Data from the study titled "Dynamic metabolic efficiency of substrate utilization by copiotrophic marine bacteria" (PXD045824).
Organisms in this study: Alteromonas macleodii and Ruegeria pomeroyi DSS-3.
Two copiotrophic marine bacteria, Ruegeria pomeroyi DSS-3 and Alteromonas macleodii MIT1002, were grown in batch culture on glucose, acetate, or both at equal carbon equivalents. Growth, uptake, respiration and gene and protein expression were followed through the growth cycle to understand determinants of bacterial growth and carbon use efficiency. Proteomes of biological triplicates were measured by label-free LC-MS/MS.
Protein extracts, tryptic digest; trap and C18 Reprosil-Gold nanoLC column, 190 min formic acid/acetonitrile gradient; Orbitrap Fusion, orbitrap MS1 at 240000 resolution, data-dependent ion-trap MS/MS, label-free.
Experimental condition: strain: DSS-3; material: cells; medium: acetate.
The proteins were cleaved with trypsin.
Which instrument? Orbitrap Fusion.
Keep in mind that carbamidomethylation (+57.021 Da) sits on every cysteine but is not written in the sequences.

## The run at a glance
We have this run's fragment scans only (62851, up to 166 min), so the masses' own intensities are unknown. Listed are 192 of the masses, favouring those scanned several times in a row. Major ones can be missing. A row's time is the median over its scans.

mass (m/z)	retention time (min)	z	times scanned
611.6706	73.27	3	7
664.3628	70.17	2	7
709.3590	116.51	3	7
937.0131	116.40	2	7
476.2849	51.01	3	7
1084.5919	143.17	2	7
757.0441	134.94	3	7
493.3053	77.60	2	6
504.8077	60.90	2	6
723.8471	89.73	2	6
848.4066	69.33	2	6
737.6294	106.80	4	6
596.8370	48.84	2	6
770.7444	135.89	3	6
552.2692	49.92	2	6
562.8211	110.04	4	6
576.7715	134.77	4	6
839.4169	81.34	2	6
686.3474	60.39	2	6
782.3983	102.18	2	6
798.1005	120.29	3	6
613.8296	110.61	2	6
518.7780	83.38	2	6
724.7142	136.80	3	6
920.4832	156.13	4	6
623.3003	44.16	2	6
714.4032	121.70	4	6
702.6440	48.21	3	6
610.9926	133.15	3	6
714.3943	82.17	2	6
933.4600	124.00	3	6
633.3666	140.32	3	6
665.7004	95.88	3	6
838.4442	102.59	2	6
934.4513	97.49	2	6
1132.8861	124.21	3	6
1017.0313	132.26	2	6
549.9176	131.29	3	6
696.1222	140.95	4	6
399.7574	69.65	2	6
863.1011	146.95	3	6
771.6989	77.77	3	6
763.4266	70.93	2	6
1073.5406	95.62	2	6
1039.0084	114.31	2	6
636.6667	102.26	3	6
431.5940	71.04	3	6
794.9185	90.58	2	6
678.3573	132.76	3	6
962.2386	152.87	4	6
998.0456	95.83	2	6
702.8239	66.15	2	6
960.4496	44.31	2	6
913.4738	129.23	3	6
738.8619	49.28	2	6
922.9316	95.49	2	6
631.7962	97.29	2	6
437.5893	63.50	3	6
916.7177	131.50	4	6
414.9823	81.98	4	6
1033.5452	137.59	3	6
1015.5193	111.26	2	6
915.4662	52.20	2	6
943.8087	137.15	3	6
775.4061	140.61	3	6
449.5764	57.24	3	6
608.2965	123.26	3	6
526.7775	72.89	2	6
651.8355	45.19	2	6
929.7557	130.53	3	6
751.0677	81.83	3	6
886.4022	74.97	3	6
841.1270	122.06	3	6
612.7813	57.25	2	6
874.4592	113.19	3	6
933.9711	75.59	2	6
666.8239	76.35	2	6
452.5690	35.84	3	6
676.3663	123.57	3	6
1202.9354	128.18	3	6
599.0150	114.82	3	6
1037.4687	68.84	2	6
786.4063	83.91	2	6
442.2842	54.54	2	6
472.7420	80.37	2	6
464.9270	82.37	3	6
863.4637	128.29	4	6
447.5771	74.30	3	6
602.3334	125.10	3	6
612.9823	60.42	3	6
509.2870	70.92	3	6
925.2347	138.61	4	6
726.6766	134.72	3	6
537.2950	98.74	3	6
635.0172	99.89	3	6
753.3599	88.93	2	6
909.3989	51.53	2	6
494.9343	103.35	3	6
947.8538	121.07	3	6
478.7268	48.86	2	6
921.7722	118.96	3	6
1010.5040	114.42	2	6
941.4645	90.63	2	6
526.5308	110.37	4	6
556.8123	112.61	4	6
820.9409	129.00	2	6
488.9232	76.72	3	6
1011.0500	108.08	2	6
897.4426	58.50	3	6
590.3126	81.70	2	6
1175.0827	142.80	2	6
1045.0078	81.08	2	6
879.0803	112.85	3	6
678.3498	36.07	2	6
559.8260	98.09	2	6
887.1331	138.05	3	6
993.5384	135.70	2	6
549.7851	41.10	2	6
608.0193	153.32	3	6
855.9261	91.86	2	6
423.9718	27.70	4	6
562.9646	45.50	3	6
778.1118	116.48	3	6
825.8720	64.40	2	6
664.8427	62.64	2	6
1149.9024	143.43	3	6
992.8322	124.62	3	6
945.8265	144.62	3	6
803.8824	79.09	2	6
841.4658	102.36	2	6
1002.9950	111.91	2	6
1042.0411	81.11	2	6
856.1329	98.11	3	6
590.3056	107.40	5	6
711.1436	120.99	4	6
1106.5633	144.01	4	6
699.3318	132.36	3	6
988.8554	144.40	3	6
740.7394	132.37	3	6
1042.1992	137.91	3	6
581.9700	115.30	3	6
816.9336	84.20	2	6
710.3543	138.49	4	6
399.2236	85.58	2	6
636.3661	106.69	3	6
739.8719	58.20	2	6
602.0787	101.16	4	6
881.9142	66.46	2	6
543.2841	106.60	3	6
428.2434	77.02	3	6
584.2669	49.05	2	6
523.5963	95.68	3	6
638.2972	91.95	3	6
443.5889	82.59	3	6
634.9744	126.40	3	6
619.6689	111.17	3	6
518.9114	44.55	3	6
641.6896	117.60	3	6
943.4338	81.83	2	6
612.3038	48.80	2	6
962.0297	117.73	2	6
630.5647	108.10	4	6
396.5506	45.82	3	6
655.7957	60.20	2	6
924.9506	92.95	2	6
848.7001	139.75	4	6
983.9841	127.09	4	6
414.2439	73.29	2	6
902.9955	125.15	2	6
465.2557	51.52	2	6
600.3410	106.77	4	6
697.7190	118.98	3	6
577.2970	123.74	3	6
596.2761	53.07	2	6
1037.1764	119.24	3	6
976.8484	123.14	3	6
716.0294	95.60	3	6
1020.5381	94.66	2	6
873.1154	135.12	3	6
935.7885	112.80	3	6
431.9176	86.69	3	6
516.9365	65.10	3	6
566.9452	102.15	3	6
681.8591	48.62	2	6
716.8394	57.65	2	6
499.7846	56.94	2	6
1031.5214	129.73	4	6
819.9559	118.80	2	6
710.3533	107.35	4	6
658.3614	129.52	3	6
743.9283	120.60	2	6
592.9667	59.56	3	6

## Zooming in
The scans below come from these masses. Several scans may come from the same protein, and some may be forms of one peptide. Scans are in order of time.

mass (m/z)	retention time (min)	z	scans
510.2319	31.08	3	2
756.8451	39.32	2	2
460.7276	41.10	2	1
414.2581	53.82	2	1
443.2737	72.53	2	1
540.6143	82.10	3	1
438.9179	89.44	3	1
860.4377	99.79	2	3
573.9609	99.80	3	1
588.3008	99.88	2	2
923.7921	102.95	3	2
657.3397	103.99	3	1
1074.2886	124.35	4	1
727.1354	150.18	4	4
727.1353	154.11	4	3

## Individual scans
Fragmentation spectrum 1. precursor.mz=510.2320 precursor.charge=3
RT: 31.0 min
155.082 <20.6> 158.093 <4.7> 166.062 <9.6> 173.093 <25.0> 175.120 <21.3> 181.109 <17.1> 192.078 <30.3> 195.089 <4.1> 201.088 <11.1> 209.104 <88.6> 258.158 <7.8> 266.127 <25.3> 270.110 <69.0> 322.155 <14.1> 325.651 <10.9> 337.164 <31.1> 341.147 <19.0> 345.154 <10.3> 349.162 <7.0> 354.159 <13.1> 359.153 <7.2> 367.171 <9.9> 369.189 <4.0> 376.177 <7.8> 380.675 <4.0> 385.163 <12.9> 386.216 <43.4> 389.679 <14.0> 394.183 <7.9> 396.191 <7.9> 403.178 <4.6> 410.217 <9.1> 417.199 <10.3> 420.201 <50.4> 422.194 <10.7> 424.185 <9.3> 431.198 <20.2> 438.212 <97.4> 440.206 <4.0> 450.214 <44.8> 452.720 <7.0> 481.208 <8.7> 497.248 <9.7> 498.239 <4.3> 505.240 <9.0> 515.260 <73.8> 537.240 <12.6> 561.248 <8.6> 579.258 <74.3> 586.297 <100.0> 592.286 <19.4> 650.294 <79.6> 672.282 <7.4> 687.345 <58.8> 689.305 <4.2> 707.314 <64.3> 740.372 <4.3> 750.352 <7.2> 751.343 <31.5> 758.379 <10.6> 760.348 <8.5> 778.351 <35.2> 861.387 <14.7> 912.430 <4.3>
Peak identities:
* 586.297 = y5-64
* 438.212 = b5
* 209.104 = b2
* 650.294 = y5
* 579.258 = y4
* 515.260 = y4-64
* 270.110 = int. PGD
* 707.314 = b8
* 687.345 = y6-64
* 420.201 = b5-18
* 450.214 = y3
* 386.216 = y3-64
* 778.351 = b9
* 751.343 = y6
* 337.164 = b4
* 266.127 = b3
* 173.093 = int. AT
* 175.120 = y1
* 155.082 = int. PG
* 431.198 = b10-18(2+)
* 592.286 = b7
* 341.147 = int. PGDA
* 181.109 = a2
* 861.387 = b10-18
* 322.155 = y2
* 389.679 = b9(2+)
* 354.159 = b8(2+)
* 537.240 = y10-18(2+)
* 201.088 = int. AE
* 325.651 = y5(2+)
* 758.379 = y7-64
* 345.154 = b8-18(2+)
* 367.171 = y6-18(2+)
* 410.217 = a5
* 561.248 = y4-18
* 760.348 = b9-18
* 258.158 = y2-64
* 376.177 = y6(2+)
* 750.352 = a9
* 158.093 = y1-17
* 403.178 = y7-17(2+)
* 689.305 = b8-18
* 195.089 = int. HG
* 440.206 = b10(2+)
* 380.675 = b9-18(2+)
Rank 1: AHGATPGDATAEQM(+15.99)R
Conf.: secure

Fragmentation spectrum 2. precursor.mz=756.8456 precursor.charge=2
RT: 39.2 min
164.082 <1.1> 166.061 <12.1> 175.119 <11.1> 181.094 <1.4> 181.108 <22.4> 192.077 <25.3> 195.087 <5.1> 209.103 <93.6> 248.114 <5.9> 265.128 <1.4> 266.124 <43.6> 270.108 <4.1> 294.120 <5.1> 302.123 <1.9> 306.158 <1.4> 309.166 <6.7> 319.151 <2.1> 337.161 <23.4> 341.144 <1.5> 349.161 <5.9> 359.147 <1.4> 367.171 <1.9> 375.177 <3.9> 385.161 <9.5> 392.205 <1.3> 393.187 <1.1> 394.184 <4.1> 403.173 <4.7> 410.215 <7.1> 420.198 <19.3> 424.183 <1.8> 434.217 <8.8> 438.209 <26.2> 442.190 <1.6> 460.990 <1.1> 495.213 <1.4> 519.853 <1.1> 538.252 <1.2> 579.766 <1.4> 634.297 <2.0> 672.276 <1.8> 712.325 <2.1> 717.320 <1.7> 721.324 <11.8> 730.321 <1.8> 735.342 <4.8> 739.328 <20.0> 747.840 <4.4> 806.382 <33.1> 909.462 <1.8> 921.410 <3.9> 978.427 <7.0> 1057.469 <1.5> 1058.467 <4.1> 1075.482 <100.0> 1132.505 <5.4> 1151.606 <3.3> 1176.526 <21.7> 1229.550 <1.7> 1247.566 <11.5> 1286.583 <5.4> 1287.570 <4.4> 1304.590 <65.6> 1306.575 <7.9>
Relative to scan 1, the neutral mass is about 16.00 Da lighter. Recurring here: that scan's b2, b3, b4, b5 and y1. Moved by the same mass: scan 1's y2 to 306.158, y3 to 434.217, y5 to 634.297, y6 to 735.342.
Peak identities:
* 1075.482 = y10
* 209.103 = b2
* 1304.590 = y13
* 266.124 = b3
* 806.382 = y7
* 438.209 = b5
* 337.161 = b4
* 181.108 = a2
* 1176.526 = y11
* 420.198 = b5-18
* 721.324 = y14(2+)
* 1247.566 = y12
* 175.119 = y1
* 434.217 = y3
* 410.215 = a5
* 978.427 = y9
* 309.166 = a4
* 248.114 = b3-18
* 1286.583 = y13-18
* 195.087 = int. HG
* 735.342 = y6
* 747.840 = prec-18(2+)
* 1287.570 = y13-17
* 270.108 = int. PGD
* 921.410 = y8
* 712.325 = y14-18(2+)
* 319.151 = b4-18
* 634.297 = y5
* 367.171 = int. HGAT
* 1229.550 = y12-18
* 442.190 = int. PGDAT
* 1057.469 = y10-18
* 341.144 = int. PGDA
* 579.766 = y11-18(2+)
* 306.158 = y2
Rank 1: AHGATPGDATAEQMR
Conf.: secure

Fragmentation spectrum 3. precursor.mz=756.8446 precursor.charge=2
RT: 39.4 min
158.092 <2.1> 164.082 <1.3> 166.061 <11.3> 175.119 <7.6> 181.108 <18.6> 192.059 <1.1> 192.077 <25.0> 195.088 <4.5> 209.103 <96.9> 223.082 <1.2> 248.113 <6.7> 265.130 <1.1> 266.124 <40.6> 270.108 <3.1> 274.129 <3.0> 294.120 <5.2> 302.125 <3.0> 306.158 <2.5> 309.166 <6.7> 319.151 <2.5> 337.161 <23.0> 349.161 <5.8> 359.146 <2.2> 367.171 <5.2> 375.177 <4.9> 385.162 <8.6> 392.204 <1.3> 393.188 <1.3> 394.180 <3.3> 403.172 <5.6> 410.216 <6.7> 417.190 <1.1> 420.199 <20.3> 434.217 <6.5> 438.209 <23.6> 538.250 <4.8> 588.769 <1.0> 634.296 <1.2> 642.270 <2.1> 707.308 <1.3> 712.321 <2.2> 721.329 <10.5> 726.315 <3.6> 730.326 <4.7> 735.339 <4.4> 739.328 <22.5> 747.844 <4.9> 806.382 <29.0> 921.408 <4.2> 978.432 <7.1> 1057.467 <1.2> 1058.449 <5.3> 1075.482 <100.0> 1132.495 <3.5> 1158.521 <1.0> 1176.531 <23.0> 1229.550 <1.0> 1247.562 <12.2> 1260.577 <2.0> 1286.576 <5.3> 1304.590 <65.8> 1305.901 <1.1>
The same precursor as scan 2 and at about the same time. Shared peaks include scan 2's y7, y8, y9, y10, y11, y12, y13 and y14(2+).
Peak identities:
* 1075.482 = y10
* 209.103 = b2
* 1304.590 = y13
* 266.124 = b3
* 806.382 = y7
* 438.209 = b5
* 1176.531 = y11
* 337.161 = b4
* 420.199 = b5-18
* 181.108 = a2
* 1247.562 = y12
* 721.329 = y14(2+)
* 175.119 = y1
* 978.432 = y9
* 410.216 = a5
* 248.113 = b3-18
* 309.166 = a4
* 434.217 = y3
* 1058.449 = y10-17
* 1286.576 = y13-18
* 367.171 = int. HGAT
* 747.844 = prec-18(2+)
* 538.250 = y10(2+)
* 195.088 = int. HG
* 735.339 = y6
* 921.408 = y8
* 270.108 = int. PGD
* 319.151 = b4-18
* 306.158 = y2
* 712.321 = y14-18(2+)
* 158.092 = y1-17
* 707.308 = b8
* 634.296 = y5
* 1057.467 = y10-18
* 417.190 = y3-17
* 1229.550 = y12-18
* 1158.521 = y11-18
* 588.769 = y11(2+)
Rank 1: AHGATPGDATAEQMR
Conf.: secure

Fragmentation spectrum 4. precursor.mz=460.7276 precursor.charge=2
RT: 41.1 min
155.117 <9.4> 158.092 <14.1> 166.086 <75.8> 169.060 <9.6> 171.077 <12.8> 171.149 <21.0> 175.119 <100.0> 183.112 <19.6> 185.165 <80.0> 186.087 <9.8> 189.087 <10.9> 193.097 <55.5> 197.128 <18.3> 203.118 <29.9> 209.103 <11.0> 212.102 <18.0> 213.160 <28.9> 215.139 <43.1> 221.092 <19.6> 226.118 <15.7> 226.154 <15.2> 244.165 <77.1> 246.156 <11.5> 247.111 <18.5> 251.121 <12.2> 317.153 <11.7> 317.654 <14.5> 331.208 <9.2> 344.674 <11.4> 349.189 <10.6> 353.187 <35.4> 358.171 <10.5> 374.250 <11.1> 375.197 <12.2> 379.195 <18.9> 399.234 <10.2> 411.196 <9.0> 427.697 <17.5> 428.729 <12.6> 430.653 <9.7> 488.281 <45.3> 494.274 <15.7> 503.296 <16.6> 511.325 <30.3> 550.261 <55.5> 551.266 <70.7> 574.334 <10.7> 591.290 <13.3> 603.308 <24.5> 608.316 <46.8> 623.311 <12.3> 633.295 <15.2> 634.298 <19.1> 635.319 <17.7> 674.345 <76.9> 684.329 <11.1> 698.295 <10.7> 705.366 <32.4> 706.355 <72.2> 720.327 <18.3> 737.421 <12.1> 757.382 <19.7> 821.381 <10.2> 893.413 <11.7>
Peak identities:
* 175.119 = y1
* 674.345 = y6
* 488.281 = y4
* 603.308 = y5
* 757.382 = y7-64
* 183.112 = b2-64
* 379.195 = y7-64(2+)
* 247.111 = b2
* 158.092 = y1-17
* 428.729 = prec-64(2+)
* 375.197 = y3
* 358.171 = y3-17
* 821.381 = y7
* 411.196 = y7(2+)
Rank 1: VM(+15.99)ADLAER
Conf.: secure

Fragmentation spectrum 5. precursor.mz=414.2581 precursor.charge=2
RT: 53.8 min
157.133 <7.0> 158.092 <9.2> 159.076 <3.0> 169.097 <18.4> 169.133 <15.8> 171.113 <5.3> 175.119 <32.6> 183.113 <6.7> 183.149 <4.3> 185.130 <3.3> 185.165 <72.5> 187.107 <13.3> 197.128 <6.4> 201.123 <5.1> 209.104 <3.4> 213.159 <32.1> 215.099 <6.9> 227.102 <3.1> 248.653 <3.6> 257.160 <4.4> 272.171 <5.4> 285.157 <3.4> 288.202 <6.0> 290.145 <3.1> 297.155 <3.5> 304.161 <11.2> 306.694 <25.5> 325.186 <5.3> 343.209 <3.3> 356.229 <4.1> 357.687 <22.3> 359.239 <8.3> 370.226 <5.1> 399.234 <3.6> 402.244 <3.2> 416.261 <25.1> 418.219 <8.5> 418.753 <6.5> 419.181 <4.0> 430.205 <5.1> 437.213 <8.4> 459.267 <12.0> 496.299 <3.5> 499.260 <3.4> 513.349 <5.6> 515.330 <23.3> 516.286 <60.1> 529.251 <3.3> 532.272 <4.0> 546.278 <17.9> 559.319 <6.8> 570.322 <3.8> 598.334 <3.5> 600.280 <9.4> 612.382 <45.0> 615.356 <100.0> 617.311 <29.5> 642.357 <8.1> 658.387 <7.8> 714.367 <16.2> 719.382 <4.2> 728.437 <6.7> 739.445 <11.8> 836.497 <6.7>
Peak identities:
* 615.356 = y7
* 185.165 = a2
* 516.286 = y6
* 175.119 = y1
* 213.159 = b2
* 459.267 = y5
* 158.092 = y1-17
* 728.437 = y8
* 171.113 = int. GL
* 598.334 = y7-17
* 285.157 = int. GGGL
* 499.260 = y6-17
* 402.244 = y4
Rank 1: VIVGGGLGR
Conf.: secure

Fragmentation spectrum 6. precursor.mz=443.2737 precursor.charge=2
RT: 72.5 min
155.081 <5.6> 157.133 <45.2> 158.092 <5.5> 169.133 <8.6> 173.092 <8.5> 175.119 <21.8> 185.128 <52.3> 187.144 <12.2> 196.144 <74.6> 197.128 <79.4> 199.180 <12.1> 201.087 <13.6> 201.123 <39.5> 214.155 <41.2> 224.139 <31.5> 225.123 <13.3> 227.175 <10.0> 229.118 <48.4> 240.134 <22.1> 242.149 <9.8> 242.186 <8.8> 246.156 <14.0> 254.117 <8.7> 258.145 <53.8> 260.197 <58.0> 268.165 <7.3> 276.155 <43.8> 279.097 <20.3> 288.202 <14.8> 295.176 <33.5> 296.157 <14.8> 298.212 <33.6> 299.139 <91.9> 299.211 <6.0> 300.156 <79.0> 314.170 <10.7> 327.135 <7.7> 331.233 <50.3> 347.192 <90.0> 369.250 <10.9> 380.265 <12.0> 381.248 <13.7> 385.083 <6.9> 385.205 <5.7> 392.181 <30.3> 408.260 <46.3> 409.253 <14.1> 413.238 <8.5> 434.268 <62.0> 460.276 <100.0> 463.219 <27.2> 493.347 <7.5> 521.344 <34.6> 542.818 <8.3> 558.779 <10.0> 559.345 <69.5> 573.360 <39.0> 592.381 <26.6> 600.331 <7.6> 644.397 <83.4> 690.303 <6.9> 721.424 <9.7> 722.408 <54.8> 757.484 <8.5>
Peak identities:
* 460.276 = y4
* 347.192 = y3
* 644.397 = y6
* 434.268 = prec-18(2+)
* 722.408 = b7-17
* 258.145 = y2-18
* 185.128 = int. LA
* 408.260 = b4-18
* 157.133 = int. LA-28
* 276.155 = y2
* 214.155 = a2
* 573.360 = y5
* 521.344 = b5-18
* 298.212 = int. LAL
* 295.176 = b3-18
* 224.139 = b2-18
* 592.381 = b6-18
* 296.157 = b3-17
* 201.087 = int. AE
* 225.123 = b2-17
* 199.180 = int. LL-28
* 369.250 = int. ALLA
* 314.170 = int. LAE
* 227.175 = int. LL
* 242.149 = b2
* 721.424 = b7-18
* 757.484 = y7
* 173.092 = int. AE-28
Rank 1: QLALLAEK
Conf.: secure

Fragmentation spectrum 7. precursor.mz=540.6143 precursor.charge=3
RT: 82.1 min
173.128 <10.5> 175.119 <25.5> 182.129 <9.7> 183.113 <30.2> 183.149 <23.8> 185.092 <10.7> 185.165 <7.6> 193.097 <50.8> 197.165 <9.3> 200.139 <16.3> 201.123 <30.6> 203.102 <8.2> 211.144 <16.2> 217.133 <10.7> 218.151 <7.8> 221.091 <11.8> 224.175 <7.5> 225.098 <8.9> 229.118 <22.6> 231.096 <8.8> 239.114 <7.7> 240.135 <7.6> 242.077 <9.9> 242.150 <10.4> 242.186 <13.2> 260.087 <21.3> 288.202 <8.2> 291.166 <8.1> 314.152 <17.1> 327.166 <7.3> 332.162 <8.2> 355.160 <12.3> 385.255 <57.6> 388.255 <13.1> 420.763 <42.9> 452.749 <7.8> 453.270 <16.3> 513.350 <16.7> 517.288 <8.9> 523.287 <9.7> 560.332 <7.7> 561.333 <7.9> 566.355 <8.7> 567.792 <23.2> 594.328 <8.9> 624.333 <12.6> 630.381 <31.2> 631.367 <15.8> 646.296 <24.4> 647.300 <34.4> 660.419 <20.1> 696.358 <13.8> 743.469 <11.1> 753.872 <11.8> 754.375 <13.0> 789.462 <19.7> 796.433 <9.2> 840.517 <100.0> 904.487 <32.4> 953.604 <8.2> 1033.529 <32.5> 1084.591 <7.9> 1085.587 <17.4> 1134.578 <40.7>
Peak identities:
* 385.255 = y3
* 1134.578 = y9
* 1033.529 = y8
* 904.487 = y7
* 201.123 = a2
* 175.119 = y1
* 567.792 = y9(2+)
* 229.118 = b2
* 260.087 = int. DGS
* 660.419 = y5
* 789.462 = y6
* 513.350 = y4
* 696.358 = y12(2+)
* 754.375 = y13(2+) 13C
* 624.333 = y10(2+)
* 355.160 = b4-18
* 753.872 = y13(2+)
* 242.077 = int. DGS-18
* 288.202 = y2
* 452.749 = y7(2+)
Rank 1: IDGSLTEDEFKPLR
Conf.: secure
Likely co-fragmented peptide: KLPILEIGAK [z=2] - y2 218.151, b2 242.186, y4 388.255, y6 630.381, y7 743.469, y8 840.517, y9 953.604

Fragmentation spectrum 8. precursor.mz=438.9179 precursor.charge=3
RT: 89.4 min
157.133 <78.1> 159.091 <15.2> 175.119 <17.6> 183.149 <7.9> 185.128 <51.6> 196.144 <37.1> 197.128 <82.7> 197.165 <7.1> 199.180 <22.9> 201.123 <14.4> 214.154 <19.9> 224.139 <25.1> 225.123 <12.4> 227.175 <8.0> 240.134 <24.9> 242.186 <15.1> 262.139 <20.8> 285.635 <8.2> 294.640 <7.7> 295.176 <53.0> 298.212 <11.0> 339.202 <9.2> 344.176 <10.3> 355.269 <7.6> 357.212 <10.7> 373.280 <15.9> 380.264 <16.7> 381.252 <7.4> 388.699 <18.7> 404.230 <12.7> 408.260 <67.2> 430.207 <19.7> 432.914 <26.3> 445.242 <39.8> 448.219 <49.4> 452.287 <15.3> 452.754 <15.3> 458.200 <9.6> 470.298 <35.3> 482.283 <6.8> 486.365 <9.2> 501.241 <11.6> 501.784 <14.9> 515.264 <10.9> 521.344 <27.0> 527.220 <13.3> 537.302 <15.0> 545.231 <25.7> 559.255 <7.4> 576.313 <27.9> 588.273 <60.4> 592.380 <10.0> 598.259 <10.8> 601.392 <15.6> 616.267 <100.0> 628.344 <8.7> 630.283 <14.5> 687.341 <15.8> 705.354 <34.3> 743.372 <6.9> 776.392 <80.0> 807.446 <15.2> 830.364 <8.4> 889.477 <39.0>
Relative to scan 6, the neutral mass is about 429.20 Da heavier. Shifted by that mass: scan 6's y2 to 705.354 (y5 here), y3 to 776.392 (y6 here), y4 to 889.477 (y7 here).
Peak identities:
* 776.392 = y6
* 157.133 = int. LA-28
* 408.260 = b4-18
* 295.176 = b3-18
* 185.128 = int. LA
* 448.219 = y3
* 445.242 = y7(2+)
* 889.477 = y7
* 705.354 = y5
* 576.313 = y4
* 521.344 = b5-18
* 432.914 = prec-18(3+)
* 224.139 = b2-18
* 199.180 = int. LL-28
* 262.139 = y2
* 214.154 = a2
* 430.207 = y3-18
* 388.699 = y6(2+)
* 687.341 = y5-18
* 159.091 = W immonium
* 537.302 = y9(2+)
* 501.784 = y8(2+)
* 225.123 = b2-17
* 298.212 = int. LAL
* 515.264 = int. AEKW
* 344.176 = y5-18(2+)
* 592.380 = b6-18
* 227.175 = int. LL
Rank 1: QLALLAEKWDK
Conf.: secure
Likely co-fragmented peptide: DGRESAVDLKLL [z=3] - y3 373.280, b4 458.200, y4 486.365, b5 545.231, y5 601.392, b6 616.267, b8 830.364

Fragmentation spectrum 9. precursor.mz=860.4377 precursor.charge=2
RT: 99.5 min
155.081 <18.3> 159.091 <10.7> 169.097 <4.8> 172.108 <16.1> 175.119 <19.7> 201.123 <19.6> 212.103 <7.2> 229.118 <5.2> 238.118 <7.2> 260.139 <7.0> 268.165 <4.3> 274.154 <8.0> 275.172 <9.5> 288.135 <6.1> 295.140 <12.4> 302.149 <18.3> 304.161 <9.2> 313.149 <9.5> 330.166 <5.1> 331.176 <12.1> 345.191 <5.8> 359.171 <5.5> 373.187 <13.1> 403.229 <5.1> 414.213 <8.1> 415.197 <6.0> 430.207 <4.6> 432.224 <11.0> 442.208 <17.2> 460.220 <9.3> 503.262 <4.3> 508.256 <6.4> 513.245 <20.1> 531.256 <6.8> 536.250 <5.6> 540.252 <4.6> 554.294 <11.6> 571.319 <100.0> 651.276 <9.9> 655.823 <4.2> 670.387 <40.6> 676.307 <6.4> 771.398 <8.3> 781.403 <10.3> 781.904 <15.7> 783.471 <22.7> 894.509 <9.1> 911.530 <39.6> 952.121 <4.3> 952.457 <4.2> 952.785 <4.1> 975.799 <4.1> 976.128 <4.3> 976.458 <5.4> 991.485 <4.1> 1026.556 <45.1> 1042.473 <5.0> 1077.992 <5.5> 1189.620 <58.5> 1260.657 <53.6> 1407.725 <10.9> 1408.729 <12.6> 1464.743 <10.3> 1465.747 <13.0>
Peak identities:
* 571.319 = y5
* 1189.620 = y10
* 1260.657 = y11
* 1026.556 = y9
* 670.387 = y6
* 911.530 = y8
* 783.471 = y7
* 513.245 = b6-18
* 175.119 = y1
* 201.123 = int. VE-28
* 155.081 = int. GP
* 302.149 = int. PGF
* 442.208 = b5-18
* 781.904 = y14(2+) 13C
* 373.187 = int. PGFA
* 1465.747 = y13 13C
* 1408.729 = y12 13C
* 295.140 = b4-18
* 554.294 = y5-17
* 432.224 = a5
* 1407.725 = y12
* 1464.743 = y13
* 781.403 = y14(2+)
* 651.276 = int. PGFAYD
* 313.149 = b4
* 460.220 = b5
* 304.161 = y2
* 894.509 = y8-17
* 238.118 = b3-18
* 212.103 = int. GPG
* 531.256 = b6
* 676.307 = b7-18
* 536.250 = int. PGFAY
* 359.171 = int. GPGF
* 229.118 = int. VE
* 403.229 = y3
* 169.097 = int. PA
* 503.262 = a6
* 268.165 = int. VPA
Rank 1: TGPGFAYDQIVPAVER
Conf.: secure

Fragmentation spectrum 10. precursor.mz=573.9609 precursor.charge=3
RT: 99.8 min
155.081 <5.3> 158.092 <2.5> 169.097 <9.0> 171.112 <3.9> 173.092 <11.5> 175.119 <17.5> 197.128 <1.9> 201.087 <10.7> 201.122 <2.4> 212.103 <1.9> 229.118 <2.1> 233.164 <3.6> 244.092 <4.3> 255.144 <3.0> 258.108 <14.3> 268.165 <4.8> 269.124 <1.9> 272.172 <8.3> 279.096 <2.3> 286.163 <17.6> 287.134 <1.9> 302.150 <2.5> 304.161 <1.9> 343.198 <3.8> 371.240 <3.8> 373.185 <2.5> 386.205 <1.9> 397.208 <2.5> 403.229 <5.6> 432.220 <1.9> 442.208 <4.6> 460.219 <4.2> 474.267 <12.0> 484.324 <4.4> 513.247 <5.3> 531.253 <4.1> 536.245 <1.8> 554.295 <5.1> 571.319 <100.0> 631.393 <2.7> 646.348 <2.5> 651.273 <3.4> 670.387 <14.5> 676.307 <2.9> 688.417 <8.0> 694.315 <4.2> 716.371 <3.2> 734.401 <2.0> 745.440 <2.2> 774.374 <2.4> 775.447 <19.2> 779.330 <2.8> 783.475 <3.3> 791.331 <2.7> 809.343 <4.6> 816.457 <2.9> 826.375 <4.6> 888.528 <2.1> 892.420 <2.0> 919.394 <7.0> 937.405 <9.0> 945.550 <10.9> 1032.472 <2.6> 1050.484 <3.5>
Same neutral mass as scan 9, at another charge and at about the same time. Recurring here: that scan's b5, b6, y1, y2, y3, y5, y6 and y7.
Peak identities:
* 571.319 = y5
* 286.163 = y5(2+)
* 175.119 = y1
* 670.387 = y6
* 474.267 = y4
* 169.097 = int. PA
* 937.405 = b9
* 919.394 = b9-18
* 403.229 = y3
* 155.081 = int. GP
* 513.247 = b6-18
* 554.295 = y5-17
* 268.165 = int. VPA
* 809.343 = b8
* 442.208 = b5-18
* 244.092 = int. DQ
* 694.315 = b7
* 460.219 = b5
* 531.253 = b6
* 171.112 = int. AV
* 1050.484 = b10
* 651.273 = int. PGFAYD
* 783.475 = y7
* 676.307 = b7-18
* 791.331 = b8-18
* 1032.472 = b10-18
* 158.092 = y1-17
* 373.185 = int. PGFA
* 302.150 = int. PGF
* 397.208 = int. PAVE
* 201.122 = int. VE-28
* 279.096 = int. YD
* 229.118 = int. VE
* 304.161 = y2
* 386.205 = y3-17
* 212.103 = int. GPG
* 197.128 = int. VP
* 287.134 = y2-17
Rank 1: TGPGFAYDQIVPAVER
Conf.: secure
Likely co-fragmented peptide: AEGLSGFLVPR [z=2] - b2 201.087, b3 258.108, y2 272.172, y3 371.240, y4 484.324, y5 631.393, y6 688.417, y7 775.447, y8 888.528, y9 945.550

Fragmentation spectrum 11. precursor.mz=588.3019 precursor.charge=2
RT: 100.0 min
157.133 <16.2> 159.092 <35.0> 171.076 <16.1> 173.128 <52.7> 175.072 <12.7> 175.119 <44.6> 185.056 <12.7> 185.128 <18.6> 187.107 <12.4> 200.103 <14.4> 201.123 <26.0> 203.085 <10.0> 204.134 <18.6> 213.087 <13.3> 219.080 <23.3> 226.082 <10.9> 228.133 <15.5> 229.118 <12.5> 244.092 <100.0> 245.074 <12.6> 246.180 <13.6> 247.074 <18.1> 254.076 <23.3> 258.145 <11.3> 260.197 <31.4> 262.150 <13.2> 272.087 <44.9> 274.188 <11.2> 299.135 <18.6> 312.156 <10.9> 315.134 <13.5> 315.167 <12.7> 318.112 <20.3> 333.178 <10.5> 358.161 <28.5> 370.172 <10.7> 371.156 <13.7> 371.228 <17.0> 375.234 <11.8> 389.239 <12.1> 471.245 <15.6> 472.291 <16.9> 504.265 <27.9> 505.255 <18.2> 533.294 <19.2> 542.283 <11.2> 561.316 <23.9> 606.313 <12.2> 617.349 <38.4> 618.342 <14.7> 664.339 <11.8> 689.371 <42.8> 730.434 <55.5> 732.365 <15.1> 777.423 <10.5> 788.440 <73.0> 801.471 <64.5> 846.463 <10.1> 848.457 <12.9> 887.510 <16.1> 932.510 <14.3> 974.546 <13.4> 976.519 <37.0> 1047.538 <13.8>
Peak identities:
* 244.092 = b3
* 801.471 = y7
* 730.434 = y6
* 617.349 = y5
* 260.197 = y2
* 358.161 = int. LDE
* 504.265 = y4
* 318.112 = int. ADM
* 371.228 = y3-18
* 471.245 = int. LLDE
* 932.510 = y8
* 1047.538 = y9
* 389.239 = y3
* 226.082 = b3-18
Rank 1: GADMALLDEIK
Conf.: secure

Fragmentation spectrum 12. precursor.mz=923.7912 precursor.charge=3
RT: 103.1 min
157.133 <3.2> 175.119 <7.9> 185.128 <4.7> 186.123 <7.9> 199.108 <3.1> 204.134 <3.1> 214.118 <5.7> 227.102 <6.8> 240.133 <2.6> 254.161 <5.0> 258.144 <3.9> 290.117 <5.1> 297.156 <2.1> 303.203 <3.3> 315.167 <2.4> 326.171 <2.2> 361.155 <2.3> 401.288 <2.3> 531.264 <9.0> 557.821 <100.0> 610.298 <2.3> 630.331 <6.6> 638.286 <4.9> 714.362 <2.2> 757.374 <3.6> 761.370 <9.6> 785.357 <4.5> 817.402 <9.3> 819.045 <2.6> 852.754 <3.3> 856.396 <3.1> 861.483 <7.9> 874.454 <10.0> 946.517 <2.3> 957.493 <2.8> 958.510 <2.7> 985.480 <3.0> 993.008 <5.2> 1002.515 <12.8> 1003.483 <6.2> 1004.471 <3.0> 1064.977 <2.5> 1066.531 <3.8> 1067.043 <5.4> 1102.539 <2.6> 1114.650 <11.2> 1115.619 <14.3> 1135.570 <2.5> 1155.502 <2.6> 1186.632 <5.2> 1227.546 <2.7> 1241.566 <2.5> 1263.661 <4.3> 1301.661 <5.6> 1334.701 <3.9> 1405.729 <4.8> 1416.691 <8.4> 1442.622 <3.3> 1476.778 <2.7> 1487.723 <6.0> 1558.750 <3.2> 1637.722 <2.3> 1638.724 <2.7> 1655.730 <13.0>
Peak identities:
* 557.821 = y9(2+)
* 1655.730 = b17
* 1114.650 = y9
* 861.483 = y7
* 186.123 = a2
* 175.119 = y1
* 1003.483 = b20(2+)
* 214.118 = b2
* 993.008 = y19(2+)
* 254.161 = int. PR
* 638.286 = b6
* 785.357 = b7
* 1066.531 = y20(2+)
* 852.754 = y24(3+)
* 856.396 = b8
* 957.493 = y18(2+)
* 1638.724 = b17-17
* 1241.566 = b13
* 315.167 = b3
* 401.288 = y3
* 610.298 = a6
* 1637.722 = b17-18
* 714.362 = int. PRPYAE
* 297.156 = b3-18
Rank 1: NVTADHFAGAAADEVADPRPYAELLR
Conf.: probable
Likely co-fragmented peptide: TGMAADDALQLMVNQNR [z=2] - b3 290.117, b4 361.155, y4 531.264, y5 630.331, y6 761.370, y7 874.454, y8 1002.515, y10 1186.632, y11 1301.661, y12 1416.691, y13 1487.723

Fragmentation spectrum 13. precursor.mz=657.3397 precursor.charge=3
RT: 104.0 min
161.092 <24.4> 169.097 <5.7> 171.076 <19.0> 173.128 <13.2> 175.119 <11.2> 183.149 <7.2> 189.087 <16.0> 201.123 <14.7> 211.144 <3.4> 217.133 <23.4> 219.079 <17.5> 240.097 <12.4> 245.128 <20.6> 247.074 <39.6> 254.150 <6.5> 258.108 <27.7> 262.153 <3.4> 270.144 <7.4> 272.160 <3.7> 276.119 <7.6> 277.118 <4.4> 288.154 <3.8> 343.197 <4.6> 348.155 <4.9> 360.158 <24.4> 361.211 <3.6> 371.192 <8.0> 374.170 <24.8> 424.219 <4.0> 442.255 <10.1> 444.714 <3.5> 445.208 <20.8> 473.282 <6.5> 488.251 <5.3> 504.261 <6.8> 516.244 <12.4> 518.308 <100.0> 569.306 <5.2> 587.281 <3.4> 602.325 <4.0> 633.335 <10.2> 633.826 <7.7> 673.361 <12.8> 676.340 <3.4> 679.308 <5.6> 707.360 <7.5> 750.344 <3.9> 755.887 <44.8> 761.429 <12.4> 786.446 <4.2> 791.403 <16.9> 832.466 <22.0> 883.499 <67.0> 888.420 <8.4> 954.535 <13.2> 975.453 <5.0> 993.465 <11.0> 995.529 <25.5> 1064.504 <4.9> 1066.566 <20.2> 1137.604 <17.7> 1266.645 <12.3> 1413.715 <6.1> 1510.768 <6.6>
Peak identities:
* 518.308 = y4
* 755.887 = y13(2+)
* 258.108 = b3-18
* 995.529 = y8
* 374.170 = int. PFE
* 161.092 = a2
* 217.133 = int. PF-28
* 832.466 = y7
* 445.208 = int. APFE
* 245.128 = int. PF
* 1066.566 = y9
* 171.076 = b2-18
* 1137.604 = y10
* 791.403 = y14(2+)
* 189.087 = b2
* 201.123 = int. SL
* 173.128 = int. SL-28
* 761.429 = y6
* 516.244 = int. PFEAA
* 1266.645 = y11
* 175.119 = y1
* 633.335 = y5
* 371.192 = b4-18
* 633.826 = y11(2+)
* 276.119 = b3
* 707.360 = y12(2+)
* 270.144 = int. SSL-18
* 1510.768 = y13
* 254.150 = int. SLA-18
* 1413.715 = y12
* 169.097 = int. AP
* 679.308 = int. PFEAAY
* 569.306 = y10(2+)
* 348.155 = int. FEA
* 277.118 = int. FE
* 288.154 = int. SSL
* 272.160 = int. SLA
Rank 1: TSSLAPFEAAYAKDPVFR
Conf.: secure

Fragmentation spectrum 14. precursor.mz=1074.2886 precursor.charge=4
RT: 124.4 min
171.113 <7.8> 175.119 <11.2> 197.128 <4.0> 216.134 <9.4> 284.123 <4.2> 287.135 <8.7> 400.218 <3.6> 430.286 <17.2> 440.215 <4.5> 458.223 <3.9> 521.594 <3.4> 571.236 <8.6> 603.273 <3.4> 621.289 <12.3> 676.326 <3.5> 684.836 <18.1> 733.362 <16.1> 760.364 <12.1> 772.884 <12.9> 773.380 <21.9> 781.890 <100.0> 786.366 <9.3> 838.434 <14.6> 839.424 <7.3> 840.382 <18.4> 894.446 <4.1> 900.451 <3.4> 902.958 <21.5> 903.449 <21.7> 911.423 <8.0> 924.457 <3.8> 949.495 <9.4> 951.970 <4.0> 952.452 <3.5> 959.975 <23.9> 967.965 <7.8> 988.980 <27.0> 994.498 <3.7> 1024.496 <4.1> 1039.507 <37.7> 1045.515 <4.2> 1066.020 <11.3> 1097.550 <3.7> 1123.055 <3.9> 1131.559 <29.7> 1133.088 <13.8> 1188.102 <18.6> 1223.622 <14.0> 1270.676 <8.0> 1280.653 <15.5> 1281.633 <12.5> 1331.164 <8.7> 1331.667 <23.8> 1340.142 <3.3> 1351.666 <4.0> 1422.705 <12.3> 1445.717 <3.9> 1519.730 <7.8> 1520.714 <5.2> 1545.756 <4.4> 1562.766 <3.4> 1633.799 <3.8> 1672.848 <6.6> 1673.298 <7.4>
Peak identities: none made
Rank 1: no confident match

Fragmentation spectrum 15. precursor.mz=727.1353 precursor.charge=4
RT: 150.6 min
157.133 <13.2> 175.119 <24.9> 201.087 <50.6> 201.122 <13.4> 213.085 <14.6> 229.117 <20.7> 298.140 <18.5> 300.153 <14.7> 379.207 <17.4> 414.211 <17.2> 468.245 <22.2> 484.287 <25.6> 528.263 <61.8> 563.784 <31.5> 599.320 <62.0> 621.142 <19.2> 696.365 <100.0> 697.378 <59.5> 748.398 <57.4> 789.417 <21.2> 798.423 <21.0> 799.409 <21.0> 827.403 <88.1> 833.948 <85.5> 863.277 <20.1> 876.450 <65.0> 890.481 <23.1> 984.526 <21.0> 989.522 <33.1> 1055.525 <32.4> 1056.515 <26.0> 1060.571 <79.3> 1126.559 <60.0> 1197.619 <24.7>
Peak identities:
* 696.365 = b6
* 827.403 = b7
* 833.948 = y16(2+)
* 1060.571 = y10
* 876.450 = y8
* 599.320 = y11(2+)
* 528.263 = b9(2+)
* 1126.559 = b10
* 748.398 = y7
* 201.087 = int. AE
* 989.522 = y9
* 1055.525 = b9
* 563.784 = b10(2+)
* 484.287 = b4
* 175.119 = y1
* 1197.619 = y11
* 890.481 = y17(2+)
* 789.417 = b15-18(2+)
* 799.409 = a7
* 798.423 = b15(2+)
* 229.117 = int. LD
* 379.207 = int. GLHA
* 414.211 = b7(2+)
* 300.153 = int. LDA
* 213.085 = int. PD
* 201.122 = int. LD-28
Rank 1: LRDVPDMLDALAEVGLHAIQTSGNTIR
Conf.: secure

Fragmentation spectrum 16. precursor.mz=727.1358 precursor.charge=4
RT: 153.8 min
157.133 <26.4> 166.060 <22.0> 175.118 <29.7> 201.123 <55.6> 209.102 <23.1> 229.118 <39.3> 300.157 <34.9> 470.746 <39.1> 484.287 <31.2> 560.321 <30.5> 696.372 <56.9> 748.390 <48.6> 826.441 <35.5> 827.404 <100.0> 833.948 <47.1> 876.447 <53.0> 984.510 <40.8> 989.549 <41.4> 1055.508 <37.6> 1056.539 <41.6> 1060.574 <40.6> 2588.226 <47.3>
The same precursor as scan 15, but 3 min later. Recurring here: that scan's b6, b7, b9, y1, y7, y8, y10 and y16(2+).
Peak identities:
* 827.404 = b7
* 696.372 = b6
* 201.123 = int. LD-28
* 876.447 = y8
* 748.390 = y7
* 833.948 = y16(2+)
* 989.549 = y9
* 1060.574 = y10
* 229.118 = int. LD
* 470.746 = b8(2+)
* 1055.508 = b9
* 300.157 = int. LDA
* 484.287 = b4
* 560.321 = y5
* 175.118 = y1
* 209.102 = int. HA
Rank 1: LRDVPDMLDALAEVGLHAIQTSGNTIR
Conf.: probable

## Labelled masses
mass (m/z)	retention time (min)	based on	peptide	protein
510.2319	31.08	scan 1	AHGATPGDATAEQM(+15.99)R	Sulfite reductase, putative (Q5LQ62)
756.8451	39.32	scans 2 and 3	AHGATPGDATAEQMR	Sulfite reductase, putative (Q5LQ62)
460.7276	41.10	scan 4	VM(+15.99)ADLAER	Sulfite reductase, putative (Q5LQ62)
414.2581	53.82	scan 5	VIVGGGLGR	Sulfite reductase, putative (Q5LQ62)
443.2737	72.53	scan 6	QLALLAEK	Sulfite reductase, putative (Q5LQ62)
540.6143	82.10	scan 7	IDGSLTEDEFKPLR	Sulfite reductase, putative (Q5LQ62)
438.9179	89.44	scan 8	QLALLAEKWDK	Sulfite reductase, putative (Q5LQ62)
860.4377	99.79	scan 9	TGPGFAYDQIVPAVER	Sulfite reductase, putative (Q5LQ62)
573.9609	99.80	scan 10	TGPGFAYDQIVPAVER	Sulfite reductase, putative (Q5LQ62)
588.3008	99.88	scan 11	GADMALLDEIK	Sulfite reductase, putative (Q5LQ62)
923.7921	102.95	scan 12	NVTADHFAGAAADEVADPRPYAELLR	Sulfite reductase, putative (Q5LQ62)
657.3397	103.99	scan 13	TSSLAPFEAAYAKDPVFR	Sulfite reductase, putative (Q5LQ62)
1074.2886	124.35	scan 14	unlabelled	-
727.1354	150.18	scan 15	LRDVPDMLDALAEVGLHAIQTSGNTIR	Sulfite reductase, putative (Q5LQ62)
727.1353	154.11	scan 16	LRDVPDMLDALAEVGLHAIQTSGNTIR	Sulfite reductase, putative (Q5LQ62)

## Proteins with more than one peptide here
- Scans 1, 2, 3, 4, 5, 6, 7, 8, 9, 10, 11, 12, 13, 15 and 16: 11 peptides of Sulfite reductase, putative (SPO2634, Q5LQ62). These scans cover residues 27-40, 70-80, 98-150, 200-208, 279-289, 299-316, 340-362 and 498-513 of its 554 residues.